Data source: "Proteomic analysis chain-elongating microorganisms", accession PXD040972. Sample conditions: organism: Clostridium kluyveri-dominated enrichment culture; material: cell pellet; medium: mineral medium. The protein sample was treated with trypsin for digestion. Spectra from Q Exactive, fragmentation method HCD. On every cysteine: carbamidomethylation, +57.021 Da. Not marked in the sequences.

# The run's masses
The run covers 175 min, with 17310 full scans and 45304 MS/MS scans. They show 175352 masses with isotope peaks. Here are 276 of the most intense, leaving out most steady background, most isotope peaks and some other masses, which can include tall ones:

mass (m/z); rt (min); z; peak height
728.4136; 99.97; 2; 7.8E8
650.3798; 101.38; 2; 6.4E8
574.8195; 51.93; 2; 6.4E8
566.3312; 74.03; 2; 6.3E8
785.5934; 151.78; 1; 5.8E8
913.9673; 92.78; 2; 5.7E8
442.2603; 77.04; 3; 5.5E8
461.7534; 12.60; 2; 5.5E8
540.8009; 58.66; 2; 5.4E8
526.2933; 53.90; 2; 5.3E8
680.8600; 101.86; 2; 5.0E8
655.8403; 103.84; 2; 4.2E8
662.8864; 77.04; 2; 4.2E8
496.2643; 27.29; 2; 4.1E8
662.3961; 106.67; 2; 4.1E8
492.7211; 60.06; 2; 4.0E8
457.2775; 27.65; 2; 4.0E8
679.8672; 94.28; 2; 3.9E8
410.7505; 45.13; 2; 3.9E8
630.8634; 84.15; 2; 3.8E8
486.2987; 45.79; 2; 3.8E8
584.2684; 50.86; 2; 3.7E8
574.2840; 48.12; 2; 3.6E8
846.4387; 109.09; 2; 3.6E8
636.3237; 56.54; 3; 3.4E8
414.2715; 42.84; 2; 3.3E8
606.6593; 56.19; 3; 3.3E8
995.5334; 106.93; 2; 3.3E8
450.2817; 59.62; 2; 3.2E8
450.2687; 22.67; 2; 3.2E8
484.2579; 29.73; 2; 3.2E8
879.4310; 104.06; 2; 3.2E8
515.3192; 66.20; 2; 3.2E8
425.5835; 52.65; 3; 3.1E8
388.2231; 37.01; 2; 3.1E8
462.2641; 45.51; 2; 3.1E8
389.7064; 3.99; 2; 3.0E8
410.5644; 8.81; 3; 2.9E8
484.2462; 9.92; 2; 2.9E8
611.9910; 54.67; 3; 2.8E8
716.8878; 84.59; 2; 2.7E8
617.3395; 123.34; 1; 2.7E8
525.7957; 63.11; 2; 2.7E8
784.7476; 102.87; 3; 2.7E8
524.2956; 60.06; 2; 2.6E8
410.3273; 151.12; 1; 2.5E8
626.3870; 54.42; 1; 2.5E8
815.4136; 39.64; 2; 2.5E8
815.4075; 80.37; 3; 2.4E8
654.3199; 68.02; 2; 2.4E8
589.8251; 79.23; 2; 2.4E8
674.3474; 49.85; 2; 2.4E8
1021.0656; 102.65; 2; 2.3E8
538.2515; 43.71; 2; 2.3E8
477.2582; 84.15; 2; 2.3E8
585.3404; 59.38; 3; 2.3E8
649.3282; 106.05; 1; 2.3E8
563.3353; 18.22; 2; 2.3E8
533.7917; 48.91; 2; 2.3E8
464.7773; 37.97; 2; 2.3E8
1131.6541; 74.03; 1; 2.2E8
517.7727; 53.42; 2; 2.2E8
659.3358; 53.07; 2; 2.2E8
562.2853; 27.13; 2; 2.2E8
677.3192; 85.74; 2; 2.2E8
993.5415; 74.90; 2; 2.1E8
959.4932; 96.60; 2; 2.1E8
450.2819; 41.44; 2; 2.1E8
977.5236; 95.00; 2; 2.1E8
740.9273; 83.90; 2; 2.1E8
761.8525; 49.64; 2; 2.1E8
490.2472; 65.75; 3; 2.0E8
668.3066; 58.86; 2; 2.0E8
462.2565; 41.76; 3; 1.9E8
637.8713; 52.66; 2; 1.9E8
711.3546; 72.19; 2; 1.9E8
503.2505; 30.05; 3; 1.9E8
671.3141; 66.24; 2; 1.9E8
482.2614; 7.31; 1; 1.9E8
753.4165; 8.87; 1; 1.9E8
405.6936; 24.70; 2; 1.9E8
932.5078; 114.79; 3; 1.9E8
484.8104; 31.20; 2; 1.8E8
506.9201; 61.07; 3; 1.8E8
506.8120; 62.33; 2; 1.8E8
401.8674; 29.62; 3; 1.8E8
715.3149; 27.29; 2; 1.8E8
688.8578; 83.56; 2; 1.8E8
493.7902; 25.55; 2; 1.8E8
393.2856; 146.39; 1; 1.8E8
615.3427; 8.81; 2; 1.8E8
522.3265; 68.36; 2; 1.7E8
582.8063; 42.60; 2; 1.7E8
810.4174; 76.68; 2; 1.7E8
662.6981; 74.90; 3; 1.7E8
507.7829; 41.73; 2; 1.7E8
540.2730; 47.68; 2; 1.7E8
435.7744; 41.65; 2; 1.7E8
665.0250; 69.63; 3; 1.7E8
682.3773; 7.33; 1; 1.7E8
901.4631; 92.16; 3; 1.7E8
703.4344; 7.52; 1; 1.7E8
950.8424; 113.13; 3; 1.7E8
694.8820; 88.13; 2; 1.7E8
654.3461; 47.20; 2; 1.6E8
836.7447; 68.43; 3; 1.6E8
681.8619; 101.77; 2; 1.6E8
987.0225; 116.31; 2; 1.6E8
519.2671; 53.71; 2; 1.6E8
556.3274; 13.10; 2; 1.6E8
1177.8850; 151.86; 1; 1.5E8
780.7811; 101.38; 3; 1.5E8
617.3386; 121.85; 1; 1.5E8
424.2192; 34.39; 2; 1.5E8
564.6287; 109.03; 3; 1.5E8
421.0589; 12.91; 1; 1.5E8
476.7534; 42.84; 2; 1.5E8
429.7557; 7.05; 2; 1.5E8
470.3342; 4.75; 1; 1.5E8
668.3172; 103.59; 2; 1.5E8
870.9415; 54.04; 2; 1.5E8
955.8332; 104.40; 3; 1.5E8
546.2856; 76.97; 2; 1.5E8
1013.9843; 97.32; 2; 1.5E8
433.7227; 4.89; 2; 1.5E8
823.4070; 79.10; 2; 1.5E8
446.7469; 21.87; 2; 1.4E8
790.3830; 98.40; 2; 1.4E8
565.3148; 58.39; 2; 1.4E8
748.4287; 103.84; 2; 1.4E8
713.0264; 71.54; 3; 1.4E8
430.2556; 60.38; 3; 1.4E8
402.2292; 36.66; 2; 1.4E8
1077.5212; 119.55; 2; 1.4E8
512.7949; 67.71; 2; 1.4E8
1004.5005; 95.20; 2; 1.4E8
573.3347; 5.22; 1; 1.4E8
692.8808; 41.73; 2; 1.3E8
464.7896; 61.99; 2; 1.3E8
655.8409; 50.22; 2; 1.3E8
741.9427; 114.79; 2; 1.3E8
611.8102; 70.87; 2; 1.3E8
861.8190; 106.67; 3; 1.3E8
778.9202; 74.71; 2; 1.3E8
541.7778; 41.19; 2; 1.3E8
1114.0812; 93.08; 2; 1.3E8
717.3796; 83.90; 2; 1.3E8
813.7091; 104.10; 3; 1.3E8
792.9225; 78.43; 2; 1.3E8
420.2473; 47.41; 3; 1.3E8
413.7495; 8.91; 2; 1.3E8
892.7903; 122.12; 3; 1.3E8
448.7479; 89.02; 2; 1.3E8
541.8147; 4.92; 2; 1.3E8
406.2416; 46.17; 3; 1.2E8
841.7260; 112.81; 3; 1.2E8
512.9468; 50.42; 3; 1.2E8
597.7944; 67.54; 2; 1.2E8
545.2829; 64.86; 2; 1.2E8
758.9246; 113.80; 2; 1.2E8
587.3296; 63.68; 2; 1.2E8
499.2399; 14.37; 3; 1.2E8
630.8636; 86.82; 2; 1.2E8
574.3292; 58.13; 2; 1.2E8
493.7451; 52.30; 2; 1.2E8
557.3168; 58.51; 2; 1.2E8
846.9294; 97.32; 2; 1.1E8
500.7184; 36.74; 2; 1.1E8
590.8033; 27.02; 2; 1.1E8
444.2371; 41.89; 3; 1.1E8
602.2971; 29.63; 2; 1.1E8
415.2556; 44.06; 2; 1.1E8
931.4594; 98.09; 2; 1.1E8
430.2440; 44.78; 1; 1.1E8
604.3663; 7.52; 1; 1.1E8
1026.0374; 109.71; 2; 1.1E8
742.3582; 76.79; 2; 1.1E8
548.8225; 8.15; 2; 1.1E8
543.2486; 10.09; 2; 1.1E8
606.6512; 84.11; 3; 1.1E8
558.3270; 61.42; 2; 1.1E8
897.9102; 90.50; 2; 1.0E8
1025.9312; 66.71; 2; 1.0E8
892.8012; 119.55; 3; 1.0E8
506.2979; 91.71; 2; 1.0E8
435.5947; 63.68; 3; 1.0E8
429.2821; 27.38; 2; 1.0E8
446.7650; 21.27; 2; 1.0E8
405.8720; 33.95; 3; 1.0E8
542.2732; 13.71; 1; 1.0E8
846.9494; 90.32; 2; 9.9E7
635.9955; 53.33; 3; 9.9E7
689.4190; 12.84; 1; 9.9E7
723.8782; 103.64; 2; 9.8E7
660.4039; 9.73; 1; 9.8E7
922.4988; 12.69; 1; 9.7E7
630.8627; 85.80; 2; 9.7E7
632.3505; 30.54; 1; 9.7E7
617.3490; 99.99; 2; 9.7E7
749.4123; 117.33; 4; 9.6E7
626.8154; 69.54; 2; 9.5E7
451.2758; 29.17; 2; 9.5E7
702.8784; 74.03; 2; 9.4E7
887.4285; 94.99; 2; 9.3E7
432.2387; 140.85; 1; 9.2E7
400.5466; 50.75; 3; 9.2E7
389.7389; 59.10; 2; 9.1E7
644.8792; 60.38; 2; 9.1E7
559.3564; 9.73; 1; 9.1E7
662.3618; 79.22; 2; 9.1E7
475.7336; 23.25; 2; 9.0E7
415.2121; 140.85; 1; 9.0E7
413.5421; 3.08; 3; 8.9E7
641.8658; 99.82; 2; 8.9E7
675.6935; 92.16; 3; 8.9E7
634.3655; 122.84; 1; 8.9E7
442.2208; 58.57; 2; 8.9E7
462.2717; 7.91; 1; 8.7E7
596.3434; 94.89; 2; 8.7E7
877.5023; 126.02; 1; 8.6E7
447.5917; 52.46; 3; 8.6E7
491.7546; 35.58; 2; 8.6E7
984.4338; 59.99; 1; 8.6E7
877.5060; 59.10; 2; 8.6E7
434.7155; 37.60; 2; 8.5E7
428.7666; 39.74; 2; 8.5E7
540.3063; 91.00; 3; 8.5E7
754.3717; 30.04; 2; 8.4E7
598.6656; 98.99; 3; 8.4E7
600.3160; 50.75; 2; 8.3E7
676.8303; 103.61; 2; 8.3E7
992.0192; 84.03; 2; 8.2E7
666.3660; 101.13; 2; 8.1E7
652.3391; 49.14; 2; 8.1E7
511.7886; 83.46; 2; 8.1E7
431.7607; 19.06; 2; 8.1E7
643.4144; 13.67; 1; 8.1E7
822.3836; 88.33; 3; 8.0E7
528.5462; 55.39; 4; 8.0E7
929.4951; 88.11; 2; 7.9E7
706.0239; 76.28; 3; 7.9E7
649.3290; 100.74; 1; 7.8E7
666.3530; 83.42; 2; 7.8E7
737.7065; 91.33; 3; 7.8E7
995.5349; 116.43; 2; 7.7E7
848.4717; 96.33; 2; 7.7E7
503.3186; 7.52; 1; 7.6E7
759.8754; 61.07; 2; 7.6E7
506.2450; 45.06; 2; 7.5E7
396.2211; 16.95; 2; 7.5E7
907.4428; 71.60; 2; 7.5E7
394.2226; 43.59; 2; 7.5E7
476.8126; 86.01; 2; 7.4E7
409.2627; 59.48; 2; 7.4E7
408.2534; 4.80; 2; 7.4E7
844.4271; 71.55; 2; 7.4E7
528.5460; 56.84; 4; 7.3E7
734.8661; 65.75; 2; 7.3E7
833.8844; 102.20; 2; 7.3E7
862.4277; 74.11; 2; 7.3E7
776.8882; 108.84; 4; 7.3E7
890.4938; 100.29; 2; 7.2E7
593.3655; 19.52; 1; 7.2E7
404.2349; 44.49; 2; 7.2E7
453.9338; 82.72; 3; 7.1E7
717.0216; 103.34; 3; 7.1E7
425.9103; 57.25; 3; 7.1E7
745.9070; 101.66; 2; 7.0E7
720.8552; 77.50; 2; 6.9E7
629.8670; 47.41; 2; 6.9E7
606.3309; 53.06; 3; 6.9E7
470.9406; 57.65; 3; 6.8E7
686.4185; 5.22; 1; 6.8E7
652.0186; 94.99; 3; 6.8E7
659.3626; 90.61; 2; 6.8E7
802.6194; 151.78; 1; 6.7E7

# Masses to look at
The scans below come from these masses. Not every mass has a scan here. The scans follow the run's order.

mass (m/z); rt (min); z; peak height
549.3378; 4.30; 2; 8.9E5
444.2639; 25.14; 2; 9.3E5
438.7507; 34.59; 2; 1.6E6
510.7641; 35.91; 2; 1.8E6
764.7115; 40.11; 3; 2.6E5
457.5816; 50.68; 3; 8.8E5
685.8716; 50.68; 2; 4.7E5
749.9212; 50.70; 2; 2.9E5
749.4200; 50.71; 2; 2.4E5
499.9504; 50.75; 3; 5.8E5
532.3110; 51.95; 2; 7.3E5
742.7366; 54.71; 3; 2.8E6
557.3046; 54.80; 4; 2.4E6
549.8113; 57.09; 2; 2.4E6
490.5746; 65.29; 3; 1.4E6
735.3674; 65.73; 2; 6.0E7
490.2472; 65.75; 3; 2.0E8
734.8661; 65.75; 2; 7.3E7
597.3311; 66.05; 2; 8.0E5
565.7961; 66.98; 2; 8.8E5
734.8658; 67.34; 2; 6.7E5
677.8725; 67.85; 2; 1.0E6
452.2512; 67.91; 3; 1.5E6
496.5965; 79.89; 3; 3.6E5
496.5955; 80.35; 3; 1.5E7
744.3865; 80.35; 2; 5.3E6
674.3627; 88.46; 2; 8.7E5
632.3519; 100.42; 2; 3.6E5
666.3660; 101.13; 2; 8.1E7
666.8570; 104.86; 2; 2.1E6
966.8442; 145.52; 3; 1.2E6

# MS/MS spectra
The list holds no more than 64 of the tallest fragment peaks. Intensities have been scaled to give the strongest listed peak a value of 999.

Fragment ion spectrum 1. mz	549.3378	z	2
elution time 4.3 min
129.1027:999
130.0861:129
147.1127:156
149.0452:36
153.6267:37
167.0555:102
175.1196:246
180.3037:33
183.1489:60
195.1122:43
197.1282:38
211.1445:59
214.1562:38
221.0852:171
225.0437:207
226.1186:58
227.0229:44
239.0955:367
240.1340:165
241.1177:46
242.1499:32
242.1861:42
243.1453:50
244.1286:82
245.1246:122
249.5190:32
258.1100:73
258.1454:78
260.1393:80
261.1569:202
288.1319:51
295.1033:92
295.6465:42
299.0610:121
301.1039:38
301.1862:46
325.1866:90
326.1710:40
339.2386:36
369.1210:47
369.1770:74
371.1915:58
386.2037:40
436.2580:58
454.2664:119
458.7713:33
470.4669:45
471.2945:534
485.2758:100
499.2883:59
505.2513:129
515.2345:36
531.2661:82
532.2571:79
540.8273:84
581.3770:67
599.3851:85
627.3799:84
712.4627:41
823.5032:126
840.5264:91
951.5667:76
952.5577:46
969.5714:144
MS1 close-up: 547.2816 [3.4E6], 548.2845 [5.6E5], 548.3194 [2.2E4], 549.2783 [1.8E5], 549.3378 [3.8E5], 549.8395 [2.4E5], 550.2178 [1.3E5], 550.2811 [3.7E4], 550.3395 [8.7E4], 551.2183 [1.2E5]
Assignment: KEQIKPLNK 99%
Ions assigned:
- 129.1027: y1-H2O+
- 471.2945: y4+
- 261.1569: y2+
- 240.1340: b2-H2O+
- 147.1127: y1+
- 969.5714: y8+
- 130.0861: y1-NH3+
- 823.5032: y7-NH3+
- 454.2664: y4-NH3+
- 840.5264: y7+
- 325.1866: int. PLN
- 599.3851: y5+
- 540.8273: p-NH3++
- 627.3799: b5+
- 244.1286: y2-NH3+
- 258.1454: b2+
- 951.5667: b8+
- 369.1770: b3-NH3+
- 499.2883: b4+
- 371.1915: int. EQI
- 243.1453: y2-H2O+
- 241.1177: b2-NH3+
- 952.5577: y8-NH3+
- 712.4627: y6+
- 386.2037: b3+
- 339.2386: int. IKP

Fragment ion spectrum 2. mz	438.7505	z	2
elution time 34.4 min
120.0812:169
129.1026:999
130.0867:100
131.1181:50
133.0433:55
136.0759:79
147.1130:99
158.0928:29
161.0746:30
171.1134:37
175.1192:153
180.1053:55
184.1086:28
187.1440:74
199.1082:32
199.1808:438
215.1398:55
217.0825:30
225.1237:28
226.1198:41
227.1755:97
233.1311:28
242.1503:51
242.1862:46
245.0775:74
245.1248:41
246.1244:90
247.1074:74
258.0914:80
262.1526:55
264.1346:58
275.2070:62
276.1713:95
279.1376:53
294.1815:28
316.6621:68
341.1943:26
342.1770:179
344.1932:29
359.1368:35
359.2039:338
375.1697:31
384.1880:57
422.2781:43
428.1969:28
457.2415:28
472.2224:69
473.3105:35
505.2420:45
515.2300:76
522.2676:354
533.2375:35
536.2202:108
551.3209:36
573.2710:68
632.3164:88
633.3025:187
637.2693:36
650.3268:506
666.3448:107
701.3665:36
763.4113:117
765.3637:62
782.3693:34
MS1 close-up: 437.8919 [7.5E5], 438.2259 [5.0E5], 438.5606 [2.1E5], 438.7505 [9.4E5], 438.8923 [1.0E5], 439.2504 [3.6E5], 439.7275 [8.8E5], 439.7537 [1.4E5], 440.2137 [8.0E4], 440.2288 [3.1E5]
Assignment: LLQYPSR 99%
Ions assigned:
- 650.3268: y5+
- 199.1808: a2+
- 522.2676: y4+
- 359.2039: y3+
- 633.3025: y5-NH3+
- 342.1770: y3-NH3+
- 175.1192: y1+
- 763.4113: y6+
- 227.1755: b2+
- 632.3164: y5-H2O+
- 136.0759: Y immonium
- 316.6621: y5-H2O++
- 262.1526: y2+
- 242.1503: int. LQ
- 505.2420: y4-NH3+
- 245.1248: y2-NH3+
- 158.0928: y1-NH3+
- 341.1943: y3-H2O+

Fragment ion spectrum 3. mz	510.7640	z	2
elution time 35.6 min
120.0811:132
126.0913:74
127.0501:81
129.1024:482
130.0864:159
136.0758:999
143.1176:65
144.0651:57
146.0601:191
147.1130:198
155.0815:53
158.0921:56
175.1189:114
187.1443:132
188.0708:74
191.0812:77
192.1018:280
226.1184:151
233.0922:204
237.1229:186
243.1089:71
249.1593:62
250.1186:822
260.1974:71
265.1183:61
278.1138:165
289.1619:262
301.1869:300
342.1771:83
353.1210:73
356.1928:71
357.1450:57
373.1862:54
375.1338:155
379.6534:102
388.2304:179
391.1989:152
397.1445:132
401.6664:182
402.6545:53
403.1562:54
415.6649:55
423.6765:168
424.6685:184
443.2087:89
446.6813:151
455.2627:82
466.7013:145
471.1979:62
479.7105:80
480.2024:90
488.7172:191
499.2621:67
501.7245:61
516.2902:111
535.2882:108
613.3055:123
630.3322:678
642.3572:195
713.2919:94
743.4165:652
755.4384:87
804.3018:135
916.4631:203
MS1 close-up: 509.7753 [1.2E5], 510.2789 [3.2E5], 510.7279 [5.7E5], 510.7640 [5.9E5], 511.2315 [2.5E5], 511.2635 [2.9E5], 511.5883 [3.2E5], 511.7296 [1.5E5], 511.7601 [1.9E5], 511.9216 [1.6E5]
Assignment: NYLNQVGGR 99%
Ions assigned:
- 136.0758: Y immonium
- 250.1186: a2+
- 630.3322: y6+
- 743.4165: y7+
- 289.1619: y3+
- 388.2304: y4+
- 278.1138: b2+
- 391.1989: b3+
- 613.3055: y6-NH3+
- 175.1189: y1+
- 516.2902: y5+
- 342.1771: int. NQV
- 455.2627: int. LNQV
- 243.1089: int. NQ
- 356.1928: int. LNQ
- 499.2621: y5-NH3+
- 158.0921: y1-NH3+
- 373.1862: b3-H2O+

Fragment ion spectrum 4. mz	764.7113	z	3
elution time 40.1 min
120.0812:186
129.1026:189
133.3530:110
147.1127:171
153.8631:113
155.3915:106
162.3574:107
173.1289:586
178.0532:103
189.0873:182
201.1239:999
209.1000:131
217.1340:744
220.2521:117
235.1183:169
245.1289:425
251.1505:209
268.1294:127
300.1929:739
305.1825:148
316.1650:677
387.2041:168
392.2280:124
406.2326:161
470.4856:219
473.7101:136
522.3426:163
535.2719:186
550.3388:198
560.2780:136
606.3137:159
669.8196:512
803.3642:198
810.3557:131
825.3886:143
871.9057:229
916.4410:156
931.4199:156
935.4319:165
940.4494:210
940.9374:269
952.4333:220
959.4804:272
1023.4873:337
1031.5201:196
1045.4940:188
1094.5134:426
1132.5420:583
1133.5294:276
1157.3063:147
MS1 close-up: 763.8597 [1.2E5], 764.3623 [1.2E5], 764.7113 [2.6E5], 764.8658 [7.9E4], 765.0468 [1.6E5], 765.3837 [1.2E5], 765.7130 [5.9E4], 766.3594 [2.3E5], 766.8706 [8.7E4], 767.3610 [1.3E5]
Assignment: SLVIHPSSTTHSELNEEQQR 90%
Ions assigned:
- 201.1239: b2+
- 300.1929: b3+
- 173.1289: a2+
- 1132.5420: y9+
- 871.9057: y15++
- 550.3388: b5+
- 803.3642: y6+
- 1045.4940: y8+
- 522.3426: a5+
- 931.4199: y16-H2O++
- 916.4410: y7+
- 560.2780: y4+

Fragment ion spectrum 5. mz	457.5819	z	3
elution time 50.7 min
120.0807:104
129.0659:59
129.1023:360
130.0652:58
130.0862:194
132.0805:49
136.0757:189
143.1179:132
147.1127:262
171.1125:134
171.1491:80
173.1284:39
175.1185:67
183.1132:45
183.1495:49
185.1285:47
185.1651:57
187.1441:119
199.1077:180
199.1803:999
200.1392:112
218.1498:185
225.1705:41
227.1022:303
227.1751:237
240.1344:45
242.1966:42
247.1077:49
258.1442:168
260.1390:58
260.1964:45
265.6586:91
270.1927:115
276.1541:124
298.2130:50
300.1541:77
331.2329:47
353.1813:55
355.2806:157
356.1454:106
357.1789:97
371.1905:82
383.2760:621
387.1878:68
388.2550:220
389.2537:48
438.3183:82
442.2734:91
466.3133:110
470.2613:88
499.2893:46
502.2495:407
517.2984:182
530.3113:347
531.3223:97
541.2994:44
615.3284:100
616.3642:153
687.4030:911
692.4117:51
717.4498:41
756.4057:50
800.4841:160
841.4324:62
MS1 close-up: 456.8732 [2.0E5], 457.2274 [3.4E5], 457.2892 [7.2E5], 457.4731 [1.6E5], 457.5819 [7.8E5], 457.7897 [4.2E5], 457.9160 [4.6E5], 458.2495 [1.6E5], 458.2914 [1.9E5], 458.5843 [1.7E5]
Assignment: RLLM[Oxidation]PEIPEEK 99%
Ions assigned:
- 383.2760: b3+
- 502.2495: y4+
- 129.1023: y1-H2O+
- 530.3113: b4+
- 147.1127: y1+
- 130.0862: y1-NH3+
- 258.1442: y2-H2O+
- 355.2806: a3+
- 276.1541: y2+
- 270.1927: b2+
- 466.3133: b4-CH4SO+
- 356.1454: int. PEE
- 615.3284: y5+
- 265.6586: b4++
- 387.1878: y3-H2O+
- 841.4324: y7+
- 692.4117: b6-CH4SO+
- 756.4057: b6+
- 242.1966: a2+

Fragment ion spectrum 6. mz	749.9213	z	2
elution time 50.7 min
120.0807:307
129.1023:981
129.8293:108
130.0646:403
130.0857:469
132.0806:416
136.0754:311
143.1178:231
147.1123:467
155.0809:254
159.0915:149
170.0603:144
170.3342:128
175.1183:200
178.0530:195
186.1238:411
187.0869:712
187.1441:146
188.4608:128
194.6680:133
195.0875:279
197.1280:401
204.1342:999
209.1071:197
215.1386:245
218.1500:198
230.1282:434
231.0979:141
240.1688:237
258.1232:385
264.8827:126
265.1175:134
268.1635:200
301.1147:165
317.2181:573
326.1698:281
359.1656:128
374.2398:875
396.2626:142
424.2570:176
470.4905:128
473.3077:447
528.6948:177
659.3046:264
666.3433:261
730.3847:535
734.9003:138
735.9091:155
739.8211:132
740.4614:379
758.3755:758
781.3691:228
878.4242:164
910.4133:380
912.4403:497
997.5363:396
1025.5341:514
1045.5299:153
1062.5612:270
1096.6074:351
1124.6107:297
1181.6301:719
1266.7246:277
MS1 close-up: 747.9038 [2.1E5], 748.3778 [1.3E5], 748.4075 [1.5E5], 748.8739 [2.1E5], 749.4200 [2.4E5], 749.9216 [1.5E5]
Assignment: RASTENVPGIVGIGK picked at isotope +1 99%
Ions assigned:
- 204.1342: y2+
- 129.1023: y1-H2O+
- 374.2398: y4+
- 758.3755: b7+
- 1181.6301: b12+
- 317.2181: y3+
- 730.3847: a7+
- 1025.5341: b10+
- 912.4403: b9+
- 130.0857: y1-NH3+
- 147.1123: y1+
- 473.3077: y5+
- 186.1238: y2-H2O+
- 997.5363: a10+
- 740.4614: y8+
- 1096.6074: a11+
- 1124.6107: b11+
- 659.3046: b6+
- 268.1635: int. PGI
- 424.2570: int. PGIVG

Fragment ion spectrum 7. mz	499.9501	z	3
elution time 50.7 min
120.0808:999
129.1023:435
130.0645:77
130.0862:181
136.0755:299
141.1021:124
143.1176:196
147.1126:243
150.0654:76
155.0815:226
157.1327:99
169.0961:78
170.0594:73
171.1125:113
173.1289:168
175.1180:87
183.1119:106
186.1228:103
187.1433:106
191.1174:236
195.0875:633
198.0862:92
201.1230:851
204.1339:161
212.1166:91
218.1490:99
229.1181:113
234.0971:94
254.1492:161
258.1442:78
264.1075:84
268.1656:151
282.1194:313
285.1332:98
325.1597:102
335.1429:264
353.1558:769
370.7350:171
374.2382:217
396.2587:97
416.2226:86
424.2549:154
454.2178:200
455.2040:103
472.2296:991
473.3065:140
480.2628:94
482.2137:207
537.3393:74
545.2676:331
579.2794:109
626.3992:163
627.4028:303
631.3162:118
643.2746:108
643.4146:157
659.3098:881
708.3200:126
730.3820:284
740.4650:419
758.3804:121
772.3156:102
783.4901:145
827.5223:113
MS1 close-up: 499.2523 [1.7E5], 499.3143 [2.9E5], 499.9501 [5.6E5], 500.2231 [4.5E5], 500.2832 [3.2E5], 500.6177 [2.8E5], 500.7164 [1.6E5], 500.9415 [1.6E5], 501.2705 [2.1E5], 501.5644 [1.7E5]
Assignment: RASTENVPGIVGIGK 99%
Ions assigned:
- 659.3098: b6+
- 129.1023: y1-H2O+
- 740.4650: y8+
- 545.2676: b5+
- 730.3820: a7+
- 147.1126: y1+
- 374.2382: y4+
- 130.0862: y1-NH3+
- 370.7350: y8++
- 204.1339: y2+
- 254.1492: int. VPG
- 643.4146: y7+
- 424.2549: int. PGIVG
- 268.1656: int. PGI
- 473.3065: y5+
- 758.3804: b7+
- 631.3162: a6+
- 186.1228: y2-H2O+
- 416.2226: b4+
- 537.3393: int. PGIVGI

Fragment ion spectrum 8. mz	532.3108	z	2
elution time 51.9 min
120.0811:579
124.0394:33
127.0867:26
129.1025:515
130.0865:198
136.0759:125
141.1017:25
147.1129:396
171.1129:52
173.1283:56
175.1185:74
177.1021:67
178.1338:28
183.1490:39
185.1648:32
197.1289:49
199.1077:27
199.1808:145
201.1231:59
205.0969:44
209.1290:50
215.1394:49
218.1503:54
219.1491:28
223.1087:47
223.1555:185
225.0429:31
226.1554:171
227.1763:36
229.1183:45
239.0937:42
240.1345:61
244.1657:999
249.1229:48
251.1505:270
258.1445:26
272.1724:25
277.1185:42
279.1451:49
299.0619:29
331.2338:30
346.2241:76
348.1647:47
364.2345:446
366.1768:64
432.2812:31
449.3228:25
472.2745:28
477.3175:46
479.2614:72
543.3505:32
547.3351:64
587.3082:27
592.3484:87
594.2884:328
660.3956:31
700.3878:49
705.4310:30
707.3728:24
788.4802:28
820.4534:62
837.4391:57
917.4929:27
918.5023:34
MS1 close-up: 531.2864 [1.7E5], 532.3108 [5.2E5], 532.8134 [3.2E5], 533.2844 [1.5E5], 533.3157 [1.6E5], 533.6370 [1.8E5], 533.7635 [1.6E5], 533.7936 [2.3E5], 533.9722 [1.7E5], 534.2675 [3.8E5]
Assignment: IIHIDIDPK 99%
Ions assigned:
- 244.1657: y2+
- 129.1025: y1-H2O+
- 364.2345: b3+
- 147.1129: y1+
- 251.1505: int. IH
- 130.0865: y1-NH3+
- 223.1555: int. IH-CO
- 226.1554: y2-H2O+
- 199.1808: a2+
- 592.3484: b5+
- 346.2241: b3-H2O+
- 479.2614: int. IHID
- 366.1768: int. HID
- 820.4534: b7+
- 201.1231: int. ID-CO
- 837.4391: y7+
- 700.3878: y6+
- 477.3175: b4+
- 229.1183: int. ID
- 227.1763: b2+
- 705.4310: b6+
- 472.2745: y4+
- 917.4929: b8+
- 587.3082: y5+
- 449.3228: a4+

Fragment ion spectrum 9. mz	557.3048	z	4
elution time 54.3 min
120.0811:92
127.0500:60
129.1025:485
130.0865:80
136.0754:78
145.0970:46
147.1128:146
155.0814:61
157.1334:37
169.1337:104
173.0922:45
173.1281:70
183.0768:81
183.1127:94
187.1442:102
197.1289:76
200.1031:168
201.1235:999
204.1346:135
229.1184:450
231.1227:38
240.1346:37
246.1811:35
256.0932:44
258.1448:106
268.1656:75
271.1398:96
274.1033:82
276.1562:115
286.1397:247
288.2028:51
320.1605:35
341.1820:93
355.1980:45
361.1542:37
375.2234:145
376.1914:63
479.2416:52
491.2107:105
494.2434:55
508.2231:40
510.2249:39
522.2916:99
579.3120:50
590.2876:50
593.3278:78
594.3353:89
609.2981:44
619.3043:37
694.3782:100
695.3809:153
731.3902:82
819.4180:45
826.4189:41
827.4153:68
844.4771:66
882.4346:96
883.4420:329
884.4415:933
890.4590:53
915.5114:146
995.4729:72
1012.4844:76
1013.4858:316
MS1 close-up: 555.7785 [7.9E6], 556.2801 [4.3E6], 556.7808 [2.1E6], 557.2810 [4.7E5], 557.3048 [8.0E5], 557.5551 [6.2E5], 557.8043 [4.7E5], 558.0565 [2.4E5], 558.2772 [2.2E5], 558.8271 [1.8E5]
Assignment: GDTITVKPVASPGIATVKDGN[Deamidated]GK 85%
Ions assigned:
- 129.1025: y1-H2O+
- 147.1128: y1+
- 204.1346: y2+
- 491.2107: y5+
- 274.1033: b3+
- 130.0865: y1-NH3+
- 890.4590: y9+
- 579.3120: y12++
- 819.4180: y8+
- 256.0932: b3-H2O+
- 619.3043: y6+

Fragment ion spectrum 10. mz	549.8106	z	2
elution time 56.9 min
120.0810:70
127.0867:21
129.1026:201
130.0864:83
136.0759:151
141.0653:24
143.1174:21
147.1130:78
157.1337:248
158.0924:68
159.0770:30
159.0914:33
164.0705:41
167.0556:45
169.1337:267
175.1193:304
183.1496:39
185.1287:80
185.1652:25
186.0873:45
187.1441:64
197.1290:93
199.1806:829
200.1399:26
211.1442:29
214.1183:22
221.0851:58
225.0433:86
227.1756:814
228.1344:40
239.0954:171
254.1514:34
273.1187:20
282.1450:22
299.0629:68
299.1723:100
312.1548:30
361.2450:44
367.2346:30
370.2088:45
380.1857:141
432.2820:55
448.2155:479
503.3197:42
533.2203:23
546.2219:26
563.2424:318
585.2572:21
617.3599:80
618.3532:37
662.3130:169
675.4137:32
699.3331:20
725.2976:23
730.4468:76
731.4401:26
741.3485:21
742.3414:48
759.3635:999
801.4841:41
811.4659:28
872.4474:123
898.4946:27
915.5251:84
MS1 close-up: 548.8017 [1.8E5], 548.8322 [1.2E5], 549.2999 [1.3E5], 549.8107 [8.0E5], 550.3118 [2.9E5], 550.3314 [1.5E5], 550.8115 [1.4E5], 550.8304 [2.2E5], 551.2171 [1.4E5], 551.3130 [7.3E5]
Assignment: ILIPVDGTDR 98%
Ions assigned:
- 759.3635: y7+
- 199.1806: a2+
- 227.1756: b2+
- 448.2155: y4+
- 563.2424: y5+
- 175.1193: y1+
- 169.1337: int. PV-CO
- 662.3130: y6+
- 380.1857: y7++
- 872.4474: y8+
- 197.1290: int. PV
- 158.0924: y1-NH3+
- 742.3414: y7-NH3+
- 183.1496: int. IP-CO
- 312.1548: int. PVD
- 159.0770: int. GT
- 211.1442: int. IP
- 141.0653: int. GT-H2O
- 741.3485: y7-H2O+
- 273.1187: y2-NH3+

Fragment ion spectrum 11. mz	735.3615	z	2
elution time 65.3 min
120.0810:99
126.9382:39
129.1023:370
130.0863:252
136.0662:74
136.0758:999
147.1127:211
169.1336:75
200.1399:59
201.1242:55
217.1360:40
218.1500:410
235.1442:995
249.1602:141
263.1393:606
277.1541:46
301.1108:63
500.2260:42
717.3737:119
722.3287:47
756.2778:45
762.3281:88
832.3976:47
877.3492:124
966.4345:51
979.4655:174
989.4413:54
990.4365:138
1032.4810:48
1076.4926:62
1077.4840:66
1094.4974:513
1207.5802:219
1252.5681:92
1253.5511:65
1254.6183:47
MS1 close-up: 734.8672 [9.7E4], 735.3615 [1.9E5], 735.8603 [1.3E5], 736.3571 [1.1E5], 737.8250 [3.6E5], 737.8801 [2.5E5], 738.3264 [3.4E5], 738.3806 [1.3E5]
Assignment: VYIN[Deamidated]FDRPMDAK 99%
Ions assigned:
- 136.0758: Y immonium
- 235.1442: a2+
- 263.1393: b2+
- 1094.4974: y9+
- 218.1500: y2+
- 129.1023: y1-H2O+
- 130.0863: y1-NH3+
- 1207.5802: y10+
- 147.1127: y1+
- 979.4655: y8+
- 249.1602: int. YI-CO
- 717.3737: y6+
- 120.0810: F immonium
- 1252.5681: b10+
- 1076.4926: y9-H2O+
- 200.1399: y2-H2O+
- 201.1242: y2-NH3+
- 832.3976: y7+
- 277.1541: int. YI
- 500.2260: int. DRPM

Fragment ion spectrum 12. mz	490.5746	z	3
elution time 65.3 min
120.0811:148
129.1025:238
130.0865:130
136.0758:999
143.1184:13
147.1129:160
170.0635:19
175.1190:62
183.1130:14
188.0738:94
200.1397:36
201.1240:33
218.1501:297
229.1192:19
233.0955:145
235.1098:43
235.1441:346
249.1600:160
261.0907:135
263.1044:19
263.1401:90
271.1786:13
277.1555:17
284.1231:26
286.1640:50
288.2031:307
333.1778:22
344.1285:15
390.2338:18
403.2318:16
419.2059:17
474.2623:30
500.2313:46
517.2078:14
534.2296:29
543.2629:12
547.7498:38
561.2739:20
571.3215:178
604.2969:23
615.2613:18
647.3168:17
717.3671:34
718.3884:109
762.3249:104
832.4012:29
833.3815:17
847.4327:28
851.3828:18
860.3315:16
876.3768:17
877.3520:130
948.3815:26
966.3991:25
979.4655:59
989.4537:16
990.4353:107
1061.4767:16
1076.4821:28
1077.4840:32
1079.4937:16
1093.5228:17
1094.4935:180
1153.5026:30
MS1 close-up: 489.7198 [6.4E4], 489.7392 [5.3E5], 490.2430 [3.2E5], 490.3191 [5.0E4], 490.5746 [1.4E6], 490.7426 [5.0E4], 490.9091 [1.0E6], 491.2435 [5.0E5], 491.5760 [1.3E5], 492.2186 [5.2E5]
Same neutral mass as scan 11, at another charge and at about the same time. Shared peaks include that scan's b2+, y1+, y2+, y6+, y7+, y8+ and y9+.
Assignment: VYIN[Deamidated]FDRPMDAK 99%
Ions assigned:
- 136.0758: Y immonium
- 235.1441: a2+
- 218.1501: y2+
- 129.1025: y1-H2O+
- 1094.4935: y9+
- 147.1129: y1+
- 249.1600: int. YI-CO
- 120.0811: F immonium
- 130.0865: y1-NH3+
- 263.1401: b2+
- 979.4655: y8+
- 500.2313: int. DRPM
- 235.1098: int. N[Deamidated]F-CO
- 547.7498: y9++
- 200.1397: y2-H2O+
- 717.3671: y6+
- 201.1240: y2-NH3+
- 1077.4840: y9-H2O+ M+1
- 832.4012: y7+
- 534.2296: int. N[Deamidated]FDR
- 1076.4821: y9-H2O+
- 604.2969: y10++
- 333.1778: y3+
- 561.2739: y5+
- 263.1044: int. N[Deamidated]F
- 229.1192: int. IN[Deamidated]
- 419.2059: int. FDR
- 277.1555: int. YI
- 344.1285: int. PMD
- 543.2629: y5-H2O+

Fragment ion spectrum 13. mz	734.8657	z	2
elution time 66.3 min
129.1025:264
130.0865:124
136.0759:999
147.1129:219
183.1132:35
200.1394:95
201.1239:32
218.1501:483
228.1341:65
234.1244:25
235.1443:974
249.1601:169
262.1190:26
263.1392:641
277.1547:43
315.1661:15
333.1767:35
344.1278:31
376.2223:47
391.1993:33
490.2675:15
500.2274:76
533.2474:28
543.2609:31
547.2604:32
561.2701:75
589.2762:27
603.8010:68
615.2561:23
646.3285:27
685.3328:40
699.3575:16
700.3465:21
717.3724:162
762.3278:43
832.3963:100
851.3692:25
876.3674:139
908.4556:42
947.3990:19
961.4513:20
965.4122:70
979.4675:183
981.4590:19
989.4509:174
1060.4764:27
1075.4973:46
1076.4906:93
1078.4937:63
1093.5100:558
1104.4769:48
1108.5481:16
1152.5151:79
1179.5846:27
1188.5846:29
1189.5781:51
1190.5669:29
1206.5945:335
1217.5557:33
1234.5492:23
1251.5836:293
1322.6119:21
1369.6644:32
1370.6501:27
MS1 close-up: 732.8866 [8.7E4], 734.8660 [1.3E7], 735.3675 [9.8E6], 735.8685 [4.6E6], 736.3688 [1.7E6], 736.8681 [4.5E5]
Compared with scan 12, the neutral mass is about 0.99 Da lighter. Recurring here: scan 12's b2+, y1+, y2+, y3+, y5+, y6+, y7+ and y8+. Shifted by that mass, divided by the ion's charge: scan 12's y9+ to 1093.5100, y9++ to 547.2604, y10++ to 603.8010.
Assignment: VYINFDRPMDAK 99%
Ions assigned:
- 136.0759: Y immonium
- 235.1443: a2+
- 263.1392: b2+
- 1093.5100: y9+
- 218.1501: y2+
- 1206.5945: y10+
- 1251.5836: b10+
- 129.1025: y1-H2O+
- 147.1129: y1+
- 979.4675: y8+
- 249.1601: int. YI-CO
- 717.3724: y6+
- 130.0865: y1-NH3+
- 832.3963: y7+
- 200.1394: y2-H2O+
- 1076.4906: y9-NH3+
- 500.2274: int. DRPM
- 561.2701: y5+
- 603.8010: y10++
- 228.1341: int. IN
- 1189.5781: y10-NH3+
- 376.2223: b3+
- 1075.4973: y9-H2O+
- 277.1547: int. YI
- 908.4556: b7+
- 685.3328: y11++
- 333.1767: y3+
- 391.1993: int. YIN
- 547.2604: y9++
- 201.1239: y2-NH3+
- 1369.6644: y11+
- 543.2609: y5-H2O+
- 344.1278: int. PMD
- 1188.5846: y10-H2O+
- 533.2474: int. NFDR
- 262.1190: int. NF
- 234.1244: int. NF-CO
- 1234.5492: b10-NH3+
- 1322.6119: b11+
- 700.3465: y6-NH3+
- 961.4513: y8-H2O+
- 699.3575: y6-H2O+
- 490.2675: b4+
- 315.1661: y3-H2O+

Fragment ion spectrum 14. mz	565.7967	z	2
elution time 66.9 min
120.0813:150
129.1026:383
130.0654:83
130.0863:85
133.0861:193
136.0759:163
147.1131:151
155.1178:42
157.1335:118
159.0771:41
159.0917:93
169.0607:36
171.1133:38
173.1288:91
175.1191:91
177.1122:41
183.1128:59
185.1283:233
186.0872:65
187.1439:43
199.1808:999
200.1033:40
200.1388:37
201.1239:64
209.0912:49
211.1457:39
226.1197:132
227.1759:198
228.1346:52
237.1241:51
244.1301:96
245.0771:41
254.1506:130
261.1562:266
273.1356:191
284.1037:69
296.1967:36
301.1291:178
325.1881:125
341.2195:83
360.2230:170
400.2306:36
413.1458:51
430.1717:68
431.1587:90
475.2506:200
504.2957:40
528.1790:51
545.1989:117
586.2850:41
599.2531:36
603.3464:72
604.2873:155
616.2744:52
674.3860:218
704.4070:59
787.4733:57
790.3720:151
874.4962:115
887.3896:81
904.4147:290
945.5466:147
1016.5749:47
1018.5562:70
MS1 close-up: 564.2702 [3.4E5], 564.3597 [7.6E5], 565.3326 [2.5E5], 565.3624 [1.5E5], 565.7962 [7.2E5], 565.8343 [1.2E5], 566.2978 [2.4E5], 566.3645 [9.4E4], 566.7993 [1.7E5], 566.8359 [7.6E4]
Assignment: LINWEDVNK 99%
Ions assigned:
- 199.1808: a2+
- 129.1026: y1-H2O+
- 904.4147: y7+
- 261.1562: y2+
- 475.2506: y4+
- 227.1759: b2+
- 273.1356: int. NW-CO
- 301.1291: int. NW
- 360.2230: y3+
- 604.2873: y5+
- 790.3720: y6+
- 147.1131: y1+
- 545.1989: int. NWED
- 244.1301: y2-NH3+
- 159.0917: W immonium
- 431.1587: int. WED
- 130.0863: y1-NH3+
- 341.2195: b3+
- 887.3896: y7-NH3+
- 430.1717: int. NWE
- 228.1346: int. IN
- 413.1458: int. WED-H2O
- 245.0771: int. ED
- 586.2850: y5-H2O+
- 200.1388: int. IN-CO

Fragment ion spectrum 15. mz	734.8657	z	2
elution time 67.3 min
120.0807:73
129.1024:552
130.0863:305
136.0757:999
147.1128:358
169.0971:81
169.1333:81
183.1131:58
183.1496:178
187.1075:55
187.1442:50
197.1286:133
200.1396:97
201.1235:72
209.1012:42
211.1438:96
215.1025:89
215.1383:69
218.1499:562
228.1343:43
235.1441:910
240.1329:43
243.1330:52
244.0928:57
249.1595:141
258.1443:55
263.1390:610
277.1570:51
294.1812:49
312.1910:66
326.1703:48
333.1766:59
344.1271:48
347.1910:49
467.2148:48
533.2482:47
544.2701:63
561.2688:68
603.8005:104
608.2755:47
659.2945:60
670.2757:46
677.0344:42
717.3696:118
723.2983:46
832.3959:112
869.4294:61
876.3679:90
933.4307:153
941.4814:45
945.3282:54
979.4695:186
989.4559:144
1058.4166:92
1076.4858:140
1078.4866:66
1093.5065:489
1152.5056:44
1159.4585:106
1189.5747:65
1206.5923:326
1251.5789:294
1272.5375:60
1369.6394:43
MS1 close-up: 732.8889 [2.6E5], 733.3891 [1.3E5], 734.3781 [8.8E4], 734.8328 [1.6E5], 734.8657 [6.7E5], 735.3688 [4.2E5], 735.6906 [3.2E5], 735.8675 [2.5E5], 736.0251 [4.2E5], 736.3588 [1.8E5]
The same precursor as scan 13. Recurring here: scan 13's y3+, y5+, y6+, y7+, y8+, y9+, y10+ and y10++.
Assignment: VYINFDRPMDAK 99%
Ions assigned:
- 136.0757: Y immonium
- 235.1441: a2+
- 263.1390: b2+
- 218.1499: y2+
- 129.1024: y1-H2O+
- 1093.5065: y9+
- 147.1128: y1+
- 1206.5923: y10+
- 130.0863: y1-NH3+
- 1251.5789: b10+
- 979.4695: y8+
- 1076.4858: y9-NH3+
- 717.3696: y6+
- 832.3959: y7+
- 603.8005: y10++
- 200.1396: y2-H2O+
- 120.0807: F immonium
- 201.1235: y2-NH3+
- 561.2688: y5+
- 1189.5747: y10-NH3+
- 333.1766: y3+
- 344.1271: int. PMD
- 533.2482: int. NFDR
- 228.1343: int. IN

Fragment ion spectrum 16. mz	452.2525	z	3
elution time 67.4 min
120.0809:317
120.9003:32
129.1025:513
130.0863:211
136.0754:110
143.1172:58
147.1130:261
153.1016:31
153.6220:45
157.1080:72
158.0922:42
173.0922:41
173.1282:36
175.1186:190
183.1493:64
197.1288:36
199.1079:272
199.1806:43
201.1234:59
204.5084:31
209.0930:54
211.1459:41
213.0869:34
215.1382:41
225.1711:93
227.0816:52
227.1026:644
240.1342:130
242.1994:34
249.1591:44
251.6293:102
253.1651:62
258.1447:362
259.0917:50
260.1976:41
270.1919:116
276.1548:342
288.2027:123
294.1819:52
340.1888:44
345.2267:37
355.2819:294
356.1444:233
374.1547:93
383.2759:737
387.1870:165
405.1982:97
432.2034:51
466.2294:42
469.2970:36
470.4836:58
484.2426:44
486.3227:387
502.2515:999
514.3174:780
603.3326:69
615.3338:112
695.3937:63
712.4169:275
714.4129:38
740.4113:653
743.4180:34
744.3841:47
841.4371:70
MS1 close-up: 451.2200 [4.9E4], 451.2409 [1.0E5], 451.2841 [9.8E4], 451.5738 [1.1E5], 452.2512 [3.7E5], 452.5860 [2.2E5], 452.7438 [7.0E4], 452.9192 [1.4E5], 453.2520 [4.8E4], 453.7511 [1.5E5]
Relative to scan 5, this peptide measures about 15.99 Da lighter. The peaks in common include scan 5's b2+, b3+, y1+, y2+, y4+, y5+ and y7+. Shifted by that mass: scan 5's b4+ to 514.3174, b6+ to 740.4113.
Assignment: RLLMPEIPEEK 99%
Ions assigned:
- 502.2515: y4+
- 514.3174: b4+
- 383.2759: b3+
- 740.4113: b6+
- 227.1026: int. PE
- 129.1025: y1-H2O+
- 486.3227: a4+
- 258.1447: y2-H2O+
- 276.1548: y2+
- 355.2819: a3+
- 712.4169: a6+
- 199.1079: int. PE-CO
- 147.1130: y1+
- 356.1444: int. PEE
- 130.0863: y1-NH3+
- 387.1870: y3-H2O+
- 270.1919: b2+
- 615.3338: y5+
- 251.6293: y4++
- 405.1982: y3+
- 841.4371: y7+
- 183.1493: int. IP-CO
- 253.1651: b2-NH3+
- 209.0930: int. PE-H2O
- 259.0917: int. EE
- 744.3841: y6+
- 340.1888: int. PEI
- 484.2426: y4-H2O+
- 211.1459: int. IP
- 242.1994: a2+

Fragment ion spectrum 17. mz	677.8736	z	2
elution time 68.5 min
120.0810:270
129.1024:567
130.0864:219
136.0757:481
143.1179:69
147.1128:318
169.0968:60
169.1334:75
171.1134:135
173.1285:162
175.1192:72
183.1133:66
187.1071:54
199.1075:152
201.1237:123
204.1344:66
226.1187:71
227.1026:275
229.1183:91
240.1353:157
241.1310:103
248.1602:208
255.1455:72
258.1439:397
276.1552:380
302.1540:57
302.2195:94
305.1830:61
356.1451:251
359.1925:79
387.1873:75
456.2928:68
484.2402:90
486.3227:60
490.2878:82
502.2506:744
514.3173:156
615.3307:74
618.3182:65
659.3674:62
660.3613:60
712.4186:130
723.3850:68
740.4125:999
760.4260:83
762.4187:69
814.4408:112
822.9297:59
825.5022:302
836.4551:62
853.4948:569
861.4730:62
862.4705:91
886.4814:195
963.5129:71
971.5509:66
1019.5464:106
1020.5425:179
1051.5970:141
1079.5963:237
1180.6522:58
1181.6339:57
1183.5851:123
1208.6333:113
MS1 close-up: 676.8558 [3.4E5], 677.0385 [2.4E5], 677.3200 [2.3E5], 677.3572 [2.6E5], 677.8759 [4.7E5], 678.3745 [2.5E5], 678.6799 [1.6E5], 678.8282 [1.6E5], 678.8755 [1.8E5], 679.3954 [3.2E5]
The same neutral mass as scan 16, at another charge. Recurring here: that scan's b4+, b6+, y1+, y2+, y4+ and y5+.
Assignment: RLLMPEIPEEK 99%
Ions assigned:
- 740.4125: b6+
- 502.2506: y4+
- 853.4948: b7+
- 129.1024: y1-H2O+
- 258.1439: y2-H2O+
- 276.1552: y2+
- 147.1128: y1+
- 825.5022: a7+
- 227.1026: int. PE
- 356.1451: int. PEE
- 1079.5963: b9+
- 130.0864: y1-NH3+
- 514.3173: b4+
- 199.1075: int. PE-CO
- 1051.5970: a9+
- 712.4186: a6+
- 1208.6333: b10+
- 484.2402: y4-H2O+
- 387.1873: y3-H2O+
- 615.3307: y5+
- 723.3850: b6-NH3+
- 486.3227: a4+

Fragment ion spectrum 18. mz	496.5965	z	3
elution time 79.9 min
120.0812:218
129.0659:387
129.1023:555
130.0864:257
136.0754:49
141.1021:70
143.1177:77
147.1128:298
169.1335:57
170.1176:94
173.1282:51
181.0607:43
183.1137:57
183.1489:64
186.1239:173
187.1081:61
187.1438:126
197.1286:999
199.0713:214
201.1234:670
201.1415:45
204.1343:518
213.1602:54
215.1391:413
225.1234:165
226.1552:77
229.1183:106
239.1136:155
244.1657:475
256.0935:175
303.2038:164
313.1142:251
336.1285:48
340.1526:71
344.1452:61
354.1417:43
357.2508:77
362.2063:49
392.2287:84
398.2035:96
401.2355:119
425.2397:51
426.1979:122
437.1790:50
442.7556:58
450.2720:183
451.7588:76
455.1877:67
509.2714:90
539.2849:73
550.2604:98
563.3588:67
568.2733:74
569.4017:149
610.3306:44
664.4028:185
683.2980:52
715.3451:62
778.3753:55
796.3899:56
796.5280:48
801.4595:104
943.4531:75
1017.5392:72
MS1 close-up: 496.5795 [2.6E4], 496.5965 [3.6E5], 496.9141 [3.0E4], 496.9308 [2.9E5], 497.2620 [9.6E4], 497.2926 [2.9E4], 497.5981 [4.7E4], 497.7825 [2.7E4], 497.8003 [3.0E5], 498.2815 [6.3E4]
Assignment: EIDIDTHTIFVGK 99%
Ions assigned:
- 129.1023: y1-H2O+
- 204.1343: y2+
- 215.1391: a2+
- 147.1128: y1+
- 130.0864: y1-NH3+
- 120.0812: F immonium
- 664.4028: y6+
- 450.2720: y4+
- 186.1239: y2-H2O+
- 225.1234: b2-H2O+
- 303.2038: y3+
- 401.2355: y7++
- 801.4595: y7+
- 509.2714: y9++
- 392.2287: y7-H2O++
- 451.7588: y8++
- 1017.5392: y9+
- 340.1526: b3-H2O+
- 563.3588: y5+
- 455.1877: int. DTHT
- 187.1081: y2-NH3+
- 344.1452: int. DID
- 442.7556: y8-H2O++
- 362.2063: int. TIF
- 336.1285: int. DTH-H2O
- 354.1417: int. DTH

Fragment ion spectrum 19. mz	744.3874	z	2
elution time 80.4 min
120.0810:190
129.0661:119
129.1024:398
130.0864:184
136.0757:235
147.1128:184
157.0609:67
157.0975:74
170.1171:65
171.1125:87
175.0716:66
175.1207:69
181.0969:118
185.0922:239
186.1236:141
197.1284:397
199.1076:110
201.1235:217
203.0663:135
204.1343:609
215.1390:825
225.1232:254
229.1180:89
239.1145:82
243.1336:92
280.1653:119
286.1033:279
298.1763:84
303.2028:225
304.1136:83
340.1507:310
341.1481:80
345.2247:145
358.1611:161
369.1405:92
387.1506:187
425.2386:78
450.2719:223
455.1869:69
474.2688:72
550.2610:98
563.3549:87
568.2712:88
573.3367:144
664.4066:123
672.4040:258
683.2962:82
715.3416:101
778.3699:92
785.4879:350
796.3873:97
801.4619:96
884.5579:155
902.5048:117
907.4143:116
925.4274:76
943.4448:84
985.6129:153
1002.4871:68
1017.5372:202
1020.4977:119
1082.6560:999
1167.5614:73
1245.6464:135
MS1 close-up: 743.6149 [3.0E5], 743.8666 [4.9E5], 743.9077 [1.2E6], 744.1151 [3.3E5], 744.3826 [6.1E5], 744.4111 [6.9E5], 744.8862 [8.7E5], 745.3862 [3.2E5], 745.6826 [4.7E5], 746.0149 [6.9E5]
Same neutral mass as scan 18, at another charge and at about the same time. Shared peaks include scan 18's y1+, y2+, y3+, y4+, y5+, y6+, y7+ and y9+.
Assignment: EIDIDTHTIFVGK 99%
Ions assigned:
- 215.1390: a2+
- 204.1343: y2+
- 129.1024: y1-H2O+
- 340.1507: b3-H2O+
- 225.1232: b2-H2O+
- 303.2028: y3+
- 450.2719: y4+
- 201.1235: int. ID-CO
- 1017.5372: y9+
- 120.0810: F immonium
- 147.1128: y1+
- 130.0864: y1-NH3+
- 358.1611: b3+
- 186.1236: y2-H2O+
- 1245.6464: y11+
- 664.4066: y6+
- 1020.4977: b9-H2O+
- 902.5048: y8+
- 907.4143: b8-H2O+
- 801.4619: y7+
- 243.1336: b2+
- 229.1180: int. ID
- 563.3549: y5+
- 239.1145: int. TH
- 925.4274: b8+
- 157.0975: int. VG
- 1167.5614: b10-H2O+
- 455.1869: int. DTHT

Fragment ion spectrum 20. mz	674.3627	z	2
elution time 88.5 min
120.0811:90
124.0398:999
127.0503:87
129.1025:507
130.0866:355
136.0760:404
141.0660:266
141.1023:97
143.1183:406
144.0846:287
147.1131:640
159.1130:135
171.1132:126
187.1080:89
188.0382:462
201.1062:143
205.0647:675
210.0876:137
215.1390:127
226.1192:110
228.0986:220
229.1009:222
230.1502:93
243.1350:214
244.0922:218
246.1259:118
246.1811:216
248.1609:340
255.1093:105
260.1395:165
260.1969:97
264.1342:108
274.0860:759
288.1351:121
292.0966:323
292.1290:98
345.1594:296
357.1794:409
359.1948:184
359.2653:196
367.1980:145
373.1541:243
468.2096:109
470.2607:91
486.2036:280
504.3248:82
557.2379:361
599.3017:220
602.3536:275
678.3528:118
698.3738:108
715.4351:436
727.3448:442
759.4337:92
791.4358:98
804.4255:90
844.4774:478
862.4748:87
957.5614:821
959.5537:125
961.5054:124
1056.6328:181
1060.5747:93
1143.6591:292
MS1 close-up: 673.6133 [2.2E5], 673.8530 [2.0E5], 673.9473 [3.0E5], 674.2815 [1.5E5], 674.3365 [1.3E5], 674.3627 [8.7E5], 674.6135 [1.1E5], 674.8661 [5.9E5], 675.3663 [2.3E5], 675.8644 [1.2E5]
Assignment: GM[Oxidation]SVLELNELVK 99%
Ions assigned:
- 957.5614: y8+
- 274.0860: b3-H2O+
- 205.0647: b2+
- 147.1131: y1+
- 129.1025: y1-H2O+
- 844.4774: y7+
- 715.4351: y6+
- 357.1794: int. ELN
- 130.0866: y1-NH3+
- 292.0966: b3+
- 1143.6591: y10+
- 602.3536: y5+
- 141.0660: b2-CH4SO+
- 373.1541: b4-H2O+
- 228.0986: b3-CH4SO+
- 246.1811: y2+
- 359.2653: y3+
- 1056.6328: y9+
- 470.2607: int. LELN

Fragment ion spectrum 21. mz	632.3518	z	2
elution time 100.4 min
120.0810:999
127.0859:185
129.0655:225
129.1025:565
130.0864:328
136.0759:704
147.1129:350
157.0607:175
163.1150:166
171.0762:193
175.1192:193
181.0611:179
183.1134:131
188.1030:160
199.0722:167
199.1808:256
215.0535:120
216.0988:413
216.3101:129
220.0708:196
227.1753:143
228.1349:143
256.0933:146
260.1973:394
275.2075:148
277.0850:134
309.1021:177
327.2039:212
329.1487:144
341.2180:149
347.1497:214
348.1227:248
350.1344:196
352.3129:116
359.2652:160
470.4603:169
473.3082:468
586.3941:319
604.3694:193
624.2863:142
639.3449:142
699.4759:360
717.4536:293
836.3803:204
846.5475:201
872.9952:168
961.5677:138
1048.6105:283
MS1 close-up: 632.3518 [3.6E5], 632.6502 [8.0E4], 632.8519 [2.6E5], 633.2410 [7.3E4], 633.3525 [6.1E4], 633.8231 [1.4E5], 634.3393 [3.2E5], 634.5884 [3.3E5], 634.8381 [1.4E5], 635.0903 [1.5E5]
Assignment: TNSDFLINVLK 99%
Ions assigned:
- 120.0810: F immonium
- 129.1025: y1-H2O+
- 473.3082: y4+
- 216.0988: b2+
- 260.1973: y2+
- 699.4759: y6+
- 147.1129: y1+
- 130.0864: y1-NH3+
- 586.3941: y5+
- 1048.6105: y9+
- 199.1808: int. LI-CO
- 327.2039: int. INV
- 846.5475: y7+
- 350.1344: int. SDF
- 199.0722: b2-NH3+
- 359.2652: y3+
- 188.1030: a2+
- 341.2180: int. LIN
- 227.1753: int. LI
- 228.1349: int. IN
- 961.5677: y8+

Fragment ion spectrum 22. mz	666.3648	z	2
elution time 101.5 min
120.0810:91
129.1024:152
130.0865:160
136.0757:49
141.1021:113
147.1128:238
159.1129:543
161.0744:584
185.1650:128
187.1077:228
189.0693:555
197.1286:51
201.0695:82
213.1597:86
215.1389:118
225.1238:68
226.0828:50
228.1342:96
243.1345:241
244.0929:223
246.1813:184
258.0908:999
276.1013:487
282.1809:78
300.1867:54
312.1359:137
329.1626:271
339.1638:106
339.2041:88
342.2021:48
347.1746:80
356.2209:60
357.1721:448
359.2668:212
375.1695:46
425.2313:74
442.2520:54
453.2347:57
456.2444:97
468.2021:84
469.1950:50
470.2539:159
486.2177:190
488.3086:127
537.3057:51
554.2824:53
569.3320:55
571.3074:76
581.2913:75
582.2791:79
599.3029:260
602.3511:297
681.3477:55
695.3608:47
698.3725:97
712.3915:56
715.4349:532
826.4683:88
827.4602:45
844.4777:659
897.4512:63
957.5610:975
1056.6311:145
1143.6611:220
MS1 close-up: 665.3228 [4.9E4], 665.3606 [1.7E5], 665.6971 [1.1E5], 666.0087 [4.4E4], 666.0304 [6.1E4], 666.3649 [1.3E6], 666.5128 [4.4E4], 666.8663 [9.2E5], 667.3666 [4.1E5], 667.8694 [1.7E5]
Relative to scan 20, the neutral mass is about 16.00 Da lighter. The peaks in common include that scan's y2+, y3+, y5+, y6+, y7+, y8+, y9+ and y10+. Moved by the same mass: scan 20's b2+ to 189.0693, b3+ to 276.1013.
Assignment: GMSVLELNELVK 99%
Ions assigned:
- 258.0908: b3-H2O+
- 957.5610: y8+
- 844.4777: y7+
- 161.0744: a2+
- 189.0693: b2+
- 159.1129: int. SV-CO
- 715.4349: y6+
- 276.1013: b3+
- 602.3511: y5+
- 243.1345: int. LE
- 147.1128: y1+
- 187.1077: int. SV
- 244.0929: int. NE
- 1143.6611: y10+
- 359.2668: y3+
- 486.2177: int. ELNE
- 246.1813: y2+
- 130.0865: y1-NH3+
- 129.1024: y1-H2O+
- 1056.6311: y9+
- 185.1650: int. VL-CO
- 488.3086: y4+
- 215.1389: int. LE-CO
- 456.2444: int. NELV
- 228.1342: int. LN
- 826.4683: y7-H2O+
- 213.1597: int. VL
- 347.1746: a4+
- 225.1238: int. LE-H2O
- 356.2209: int. LEL
- 226.0828: int. NE-H2O
- 342.2021: int. VLE
- 375.1695: b4+

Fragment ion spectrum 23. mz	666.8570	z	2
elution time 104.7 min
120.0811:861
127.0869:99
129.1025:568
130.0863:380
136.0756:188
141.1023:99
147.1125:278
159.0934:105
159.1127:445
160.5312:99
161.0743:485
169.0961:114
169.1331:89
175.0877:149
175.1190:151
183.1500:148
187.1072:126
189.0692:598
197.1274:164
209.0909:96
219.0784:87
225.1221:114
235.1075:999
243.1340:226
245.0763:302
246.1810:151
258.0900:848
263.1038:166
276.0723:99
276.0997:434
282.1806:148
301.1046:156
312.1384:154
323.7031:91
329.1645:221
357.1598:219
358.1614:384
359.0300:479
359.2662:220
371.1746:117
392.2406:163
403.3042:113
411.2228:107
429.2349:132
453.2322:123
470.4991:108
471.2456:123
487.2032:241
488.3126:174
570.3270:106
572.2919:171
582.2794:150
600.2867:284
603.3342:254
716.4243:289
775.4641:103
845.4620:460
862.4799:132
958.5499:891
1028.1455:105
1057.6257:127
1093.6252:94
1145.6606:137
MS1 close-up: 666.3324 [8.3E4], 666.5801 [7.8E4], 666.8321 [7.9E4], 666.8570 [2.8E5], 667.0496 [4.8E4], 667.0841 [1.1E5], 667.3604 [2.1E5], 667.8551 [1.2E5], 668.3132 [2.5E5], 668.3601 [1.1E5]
Compared with scan 22, the neutral mass is about 0.98 Da heavier. Shared peaks include scan 22's b2+, b3+, y1+, y2+, y3+ and y4+. Moved by the same mass: that scan's y5+ to 603.3342, y6+ to 716.4243, y7+ to 845.4620, y8+ to 958.5499, y9+ to 1057.6257.
Assignment: GMSVLELN[Deamidated]ELVK 99%
Ions assigned:
- 958.5499: y8+
- 258.0900: b3-H2O+
- 189.0692: b2+
- 129.1025: y1-H2O+
- 161.0743: a2+
- 845.4620: y7+
- 276.0997: b3+
- 358.1614: int. ELN[Deamidated]
- 130.0863: y1-NH3+
- 716.4243: y6+
- 147.1125: y1+
- 603.3342: y5+
- 487.2032: int. ELN[Deamidated]E
- 359.2662: y3+
- 357.1598: b4-H2O+
- 488.3126: y4+
- 246.1810: y2+
- 429.2349: int. SVLE
- 1057.6257: y9+
- 471.2456: int. LELN[Deamidated]

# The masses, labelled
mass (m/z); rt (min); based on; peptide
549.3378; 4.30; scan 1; KEQIKPLNK
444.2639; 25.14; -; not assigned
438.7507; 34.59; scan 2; LLQYPSR
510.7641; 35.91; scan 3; NYLNQVGGR
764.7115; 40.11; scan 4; SLVIHPSSTTHSELNEEQQR
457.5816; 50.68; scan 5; RLLM[Oxidation]PEIPEEK
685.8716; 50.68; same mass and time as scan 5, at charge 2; RLLM[Oxidation]PEIPEEK
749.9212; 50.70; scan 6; RASTENVPGIVGIGK picked at isotope +1
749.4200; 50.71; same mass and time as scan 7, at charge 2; RASTENVPGIVGIGK
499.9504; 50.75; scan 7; RASTENVPGIVGIGK
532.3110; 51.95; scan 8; IIHIDIDPK
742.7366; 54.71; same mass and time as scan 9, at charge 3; GDTITVKPVASPGIATVKDGN[Deamidated]GK
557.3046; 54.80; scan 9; GDTITVKPVASPGIATVKDGN[Deamidated]GK
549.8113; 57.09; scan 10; ILIPVDGTDR
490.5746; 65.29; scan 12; VYIN[Deamidated]FDRPMDAK
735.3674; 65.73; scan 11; VYIN[Deamidated]FDRPMDAK
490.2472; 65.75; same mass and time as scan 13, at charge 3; VYINFDRPMDAK
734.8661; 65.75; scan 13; VYINFDRPMDAK
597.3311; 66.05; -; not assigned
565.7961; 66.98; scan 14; LINWEDVNK
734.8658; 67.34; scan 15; VYINFDRPMDAK
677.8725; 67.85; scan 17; RLLMPEIPEEK
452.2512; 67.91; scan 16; RLLMPEIPEEK
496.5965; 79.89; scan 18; EIDIDTHTIFVGK
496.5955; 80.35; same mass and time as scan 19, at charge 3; EIDIDTHTIFVGK
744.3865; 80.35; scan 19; EIDIDTHTIFVGK
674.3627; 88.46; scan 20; GM[Oxidation]SVLELNELVK
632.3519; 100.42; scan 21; TNSDFLINVLK
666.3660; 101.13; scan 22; GMSVLELNELVK
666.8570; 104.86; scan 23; GMSVLELN[Deamidated]ELVK
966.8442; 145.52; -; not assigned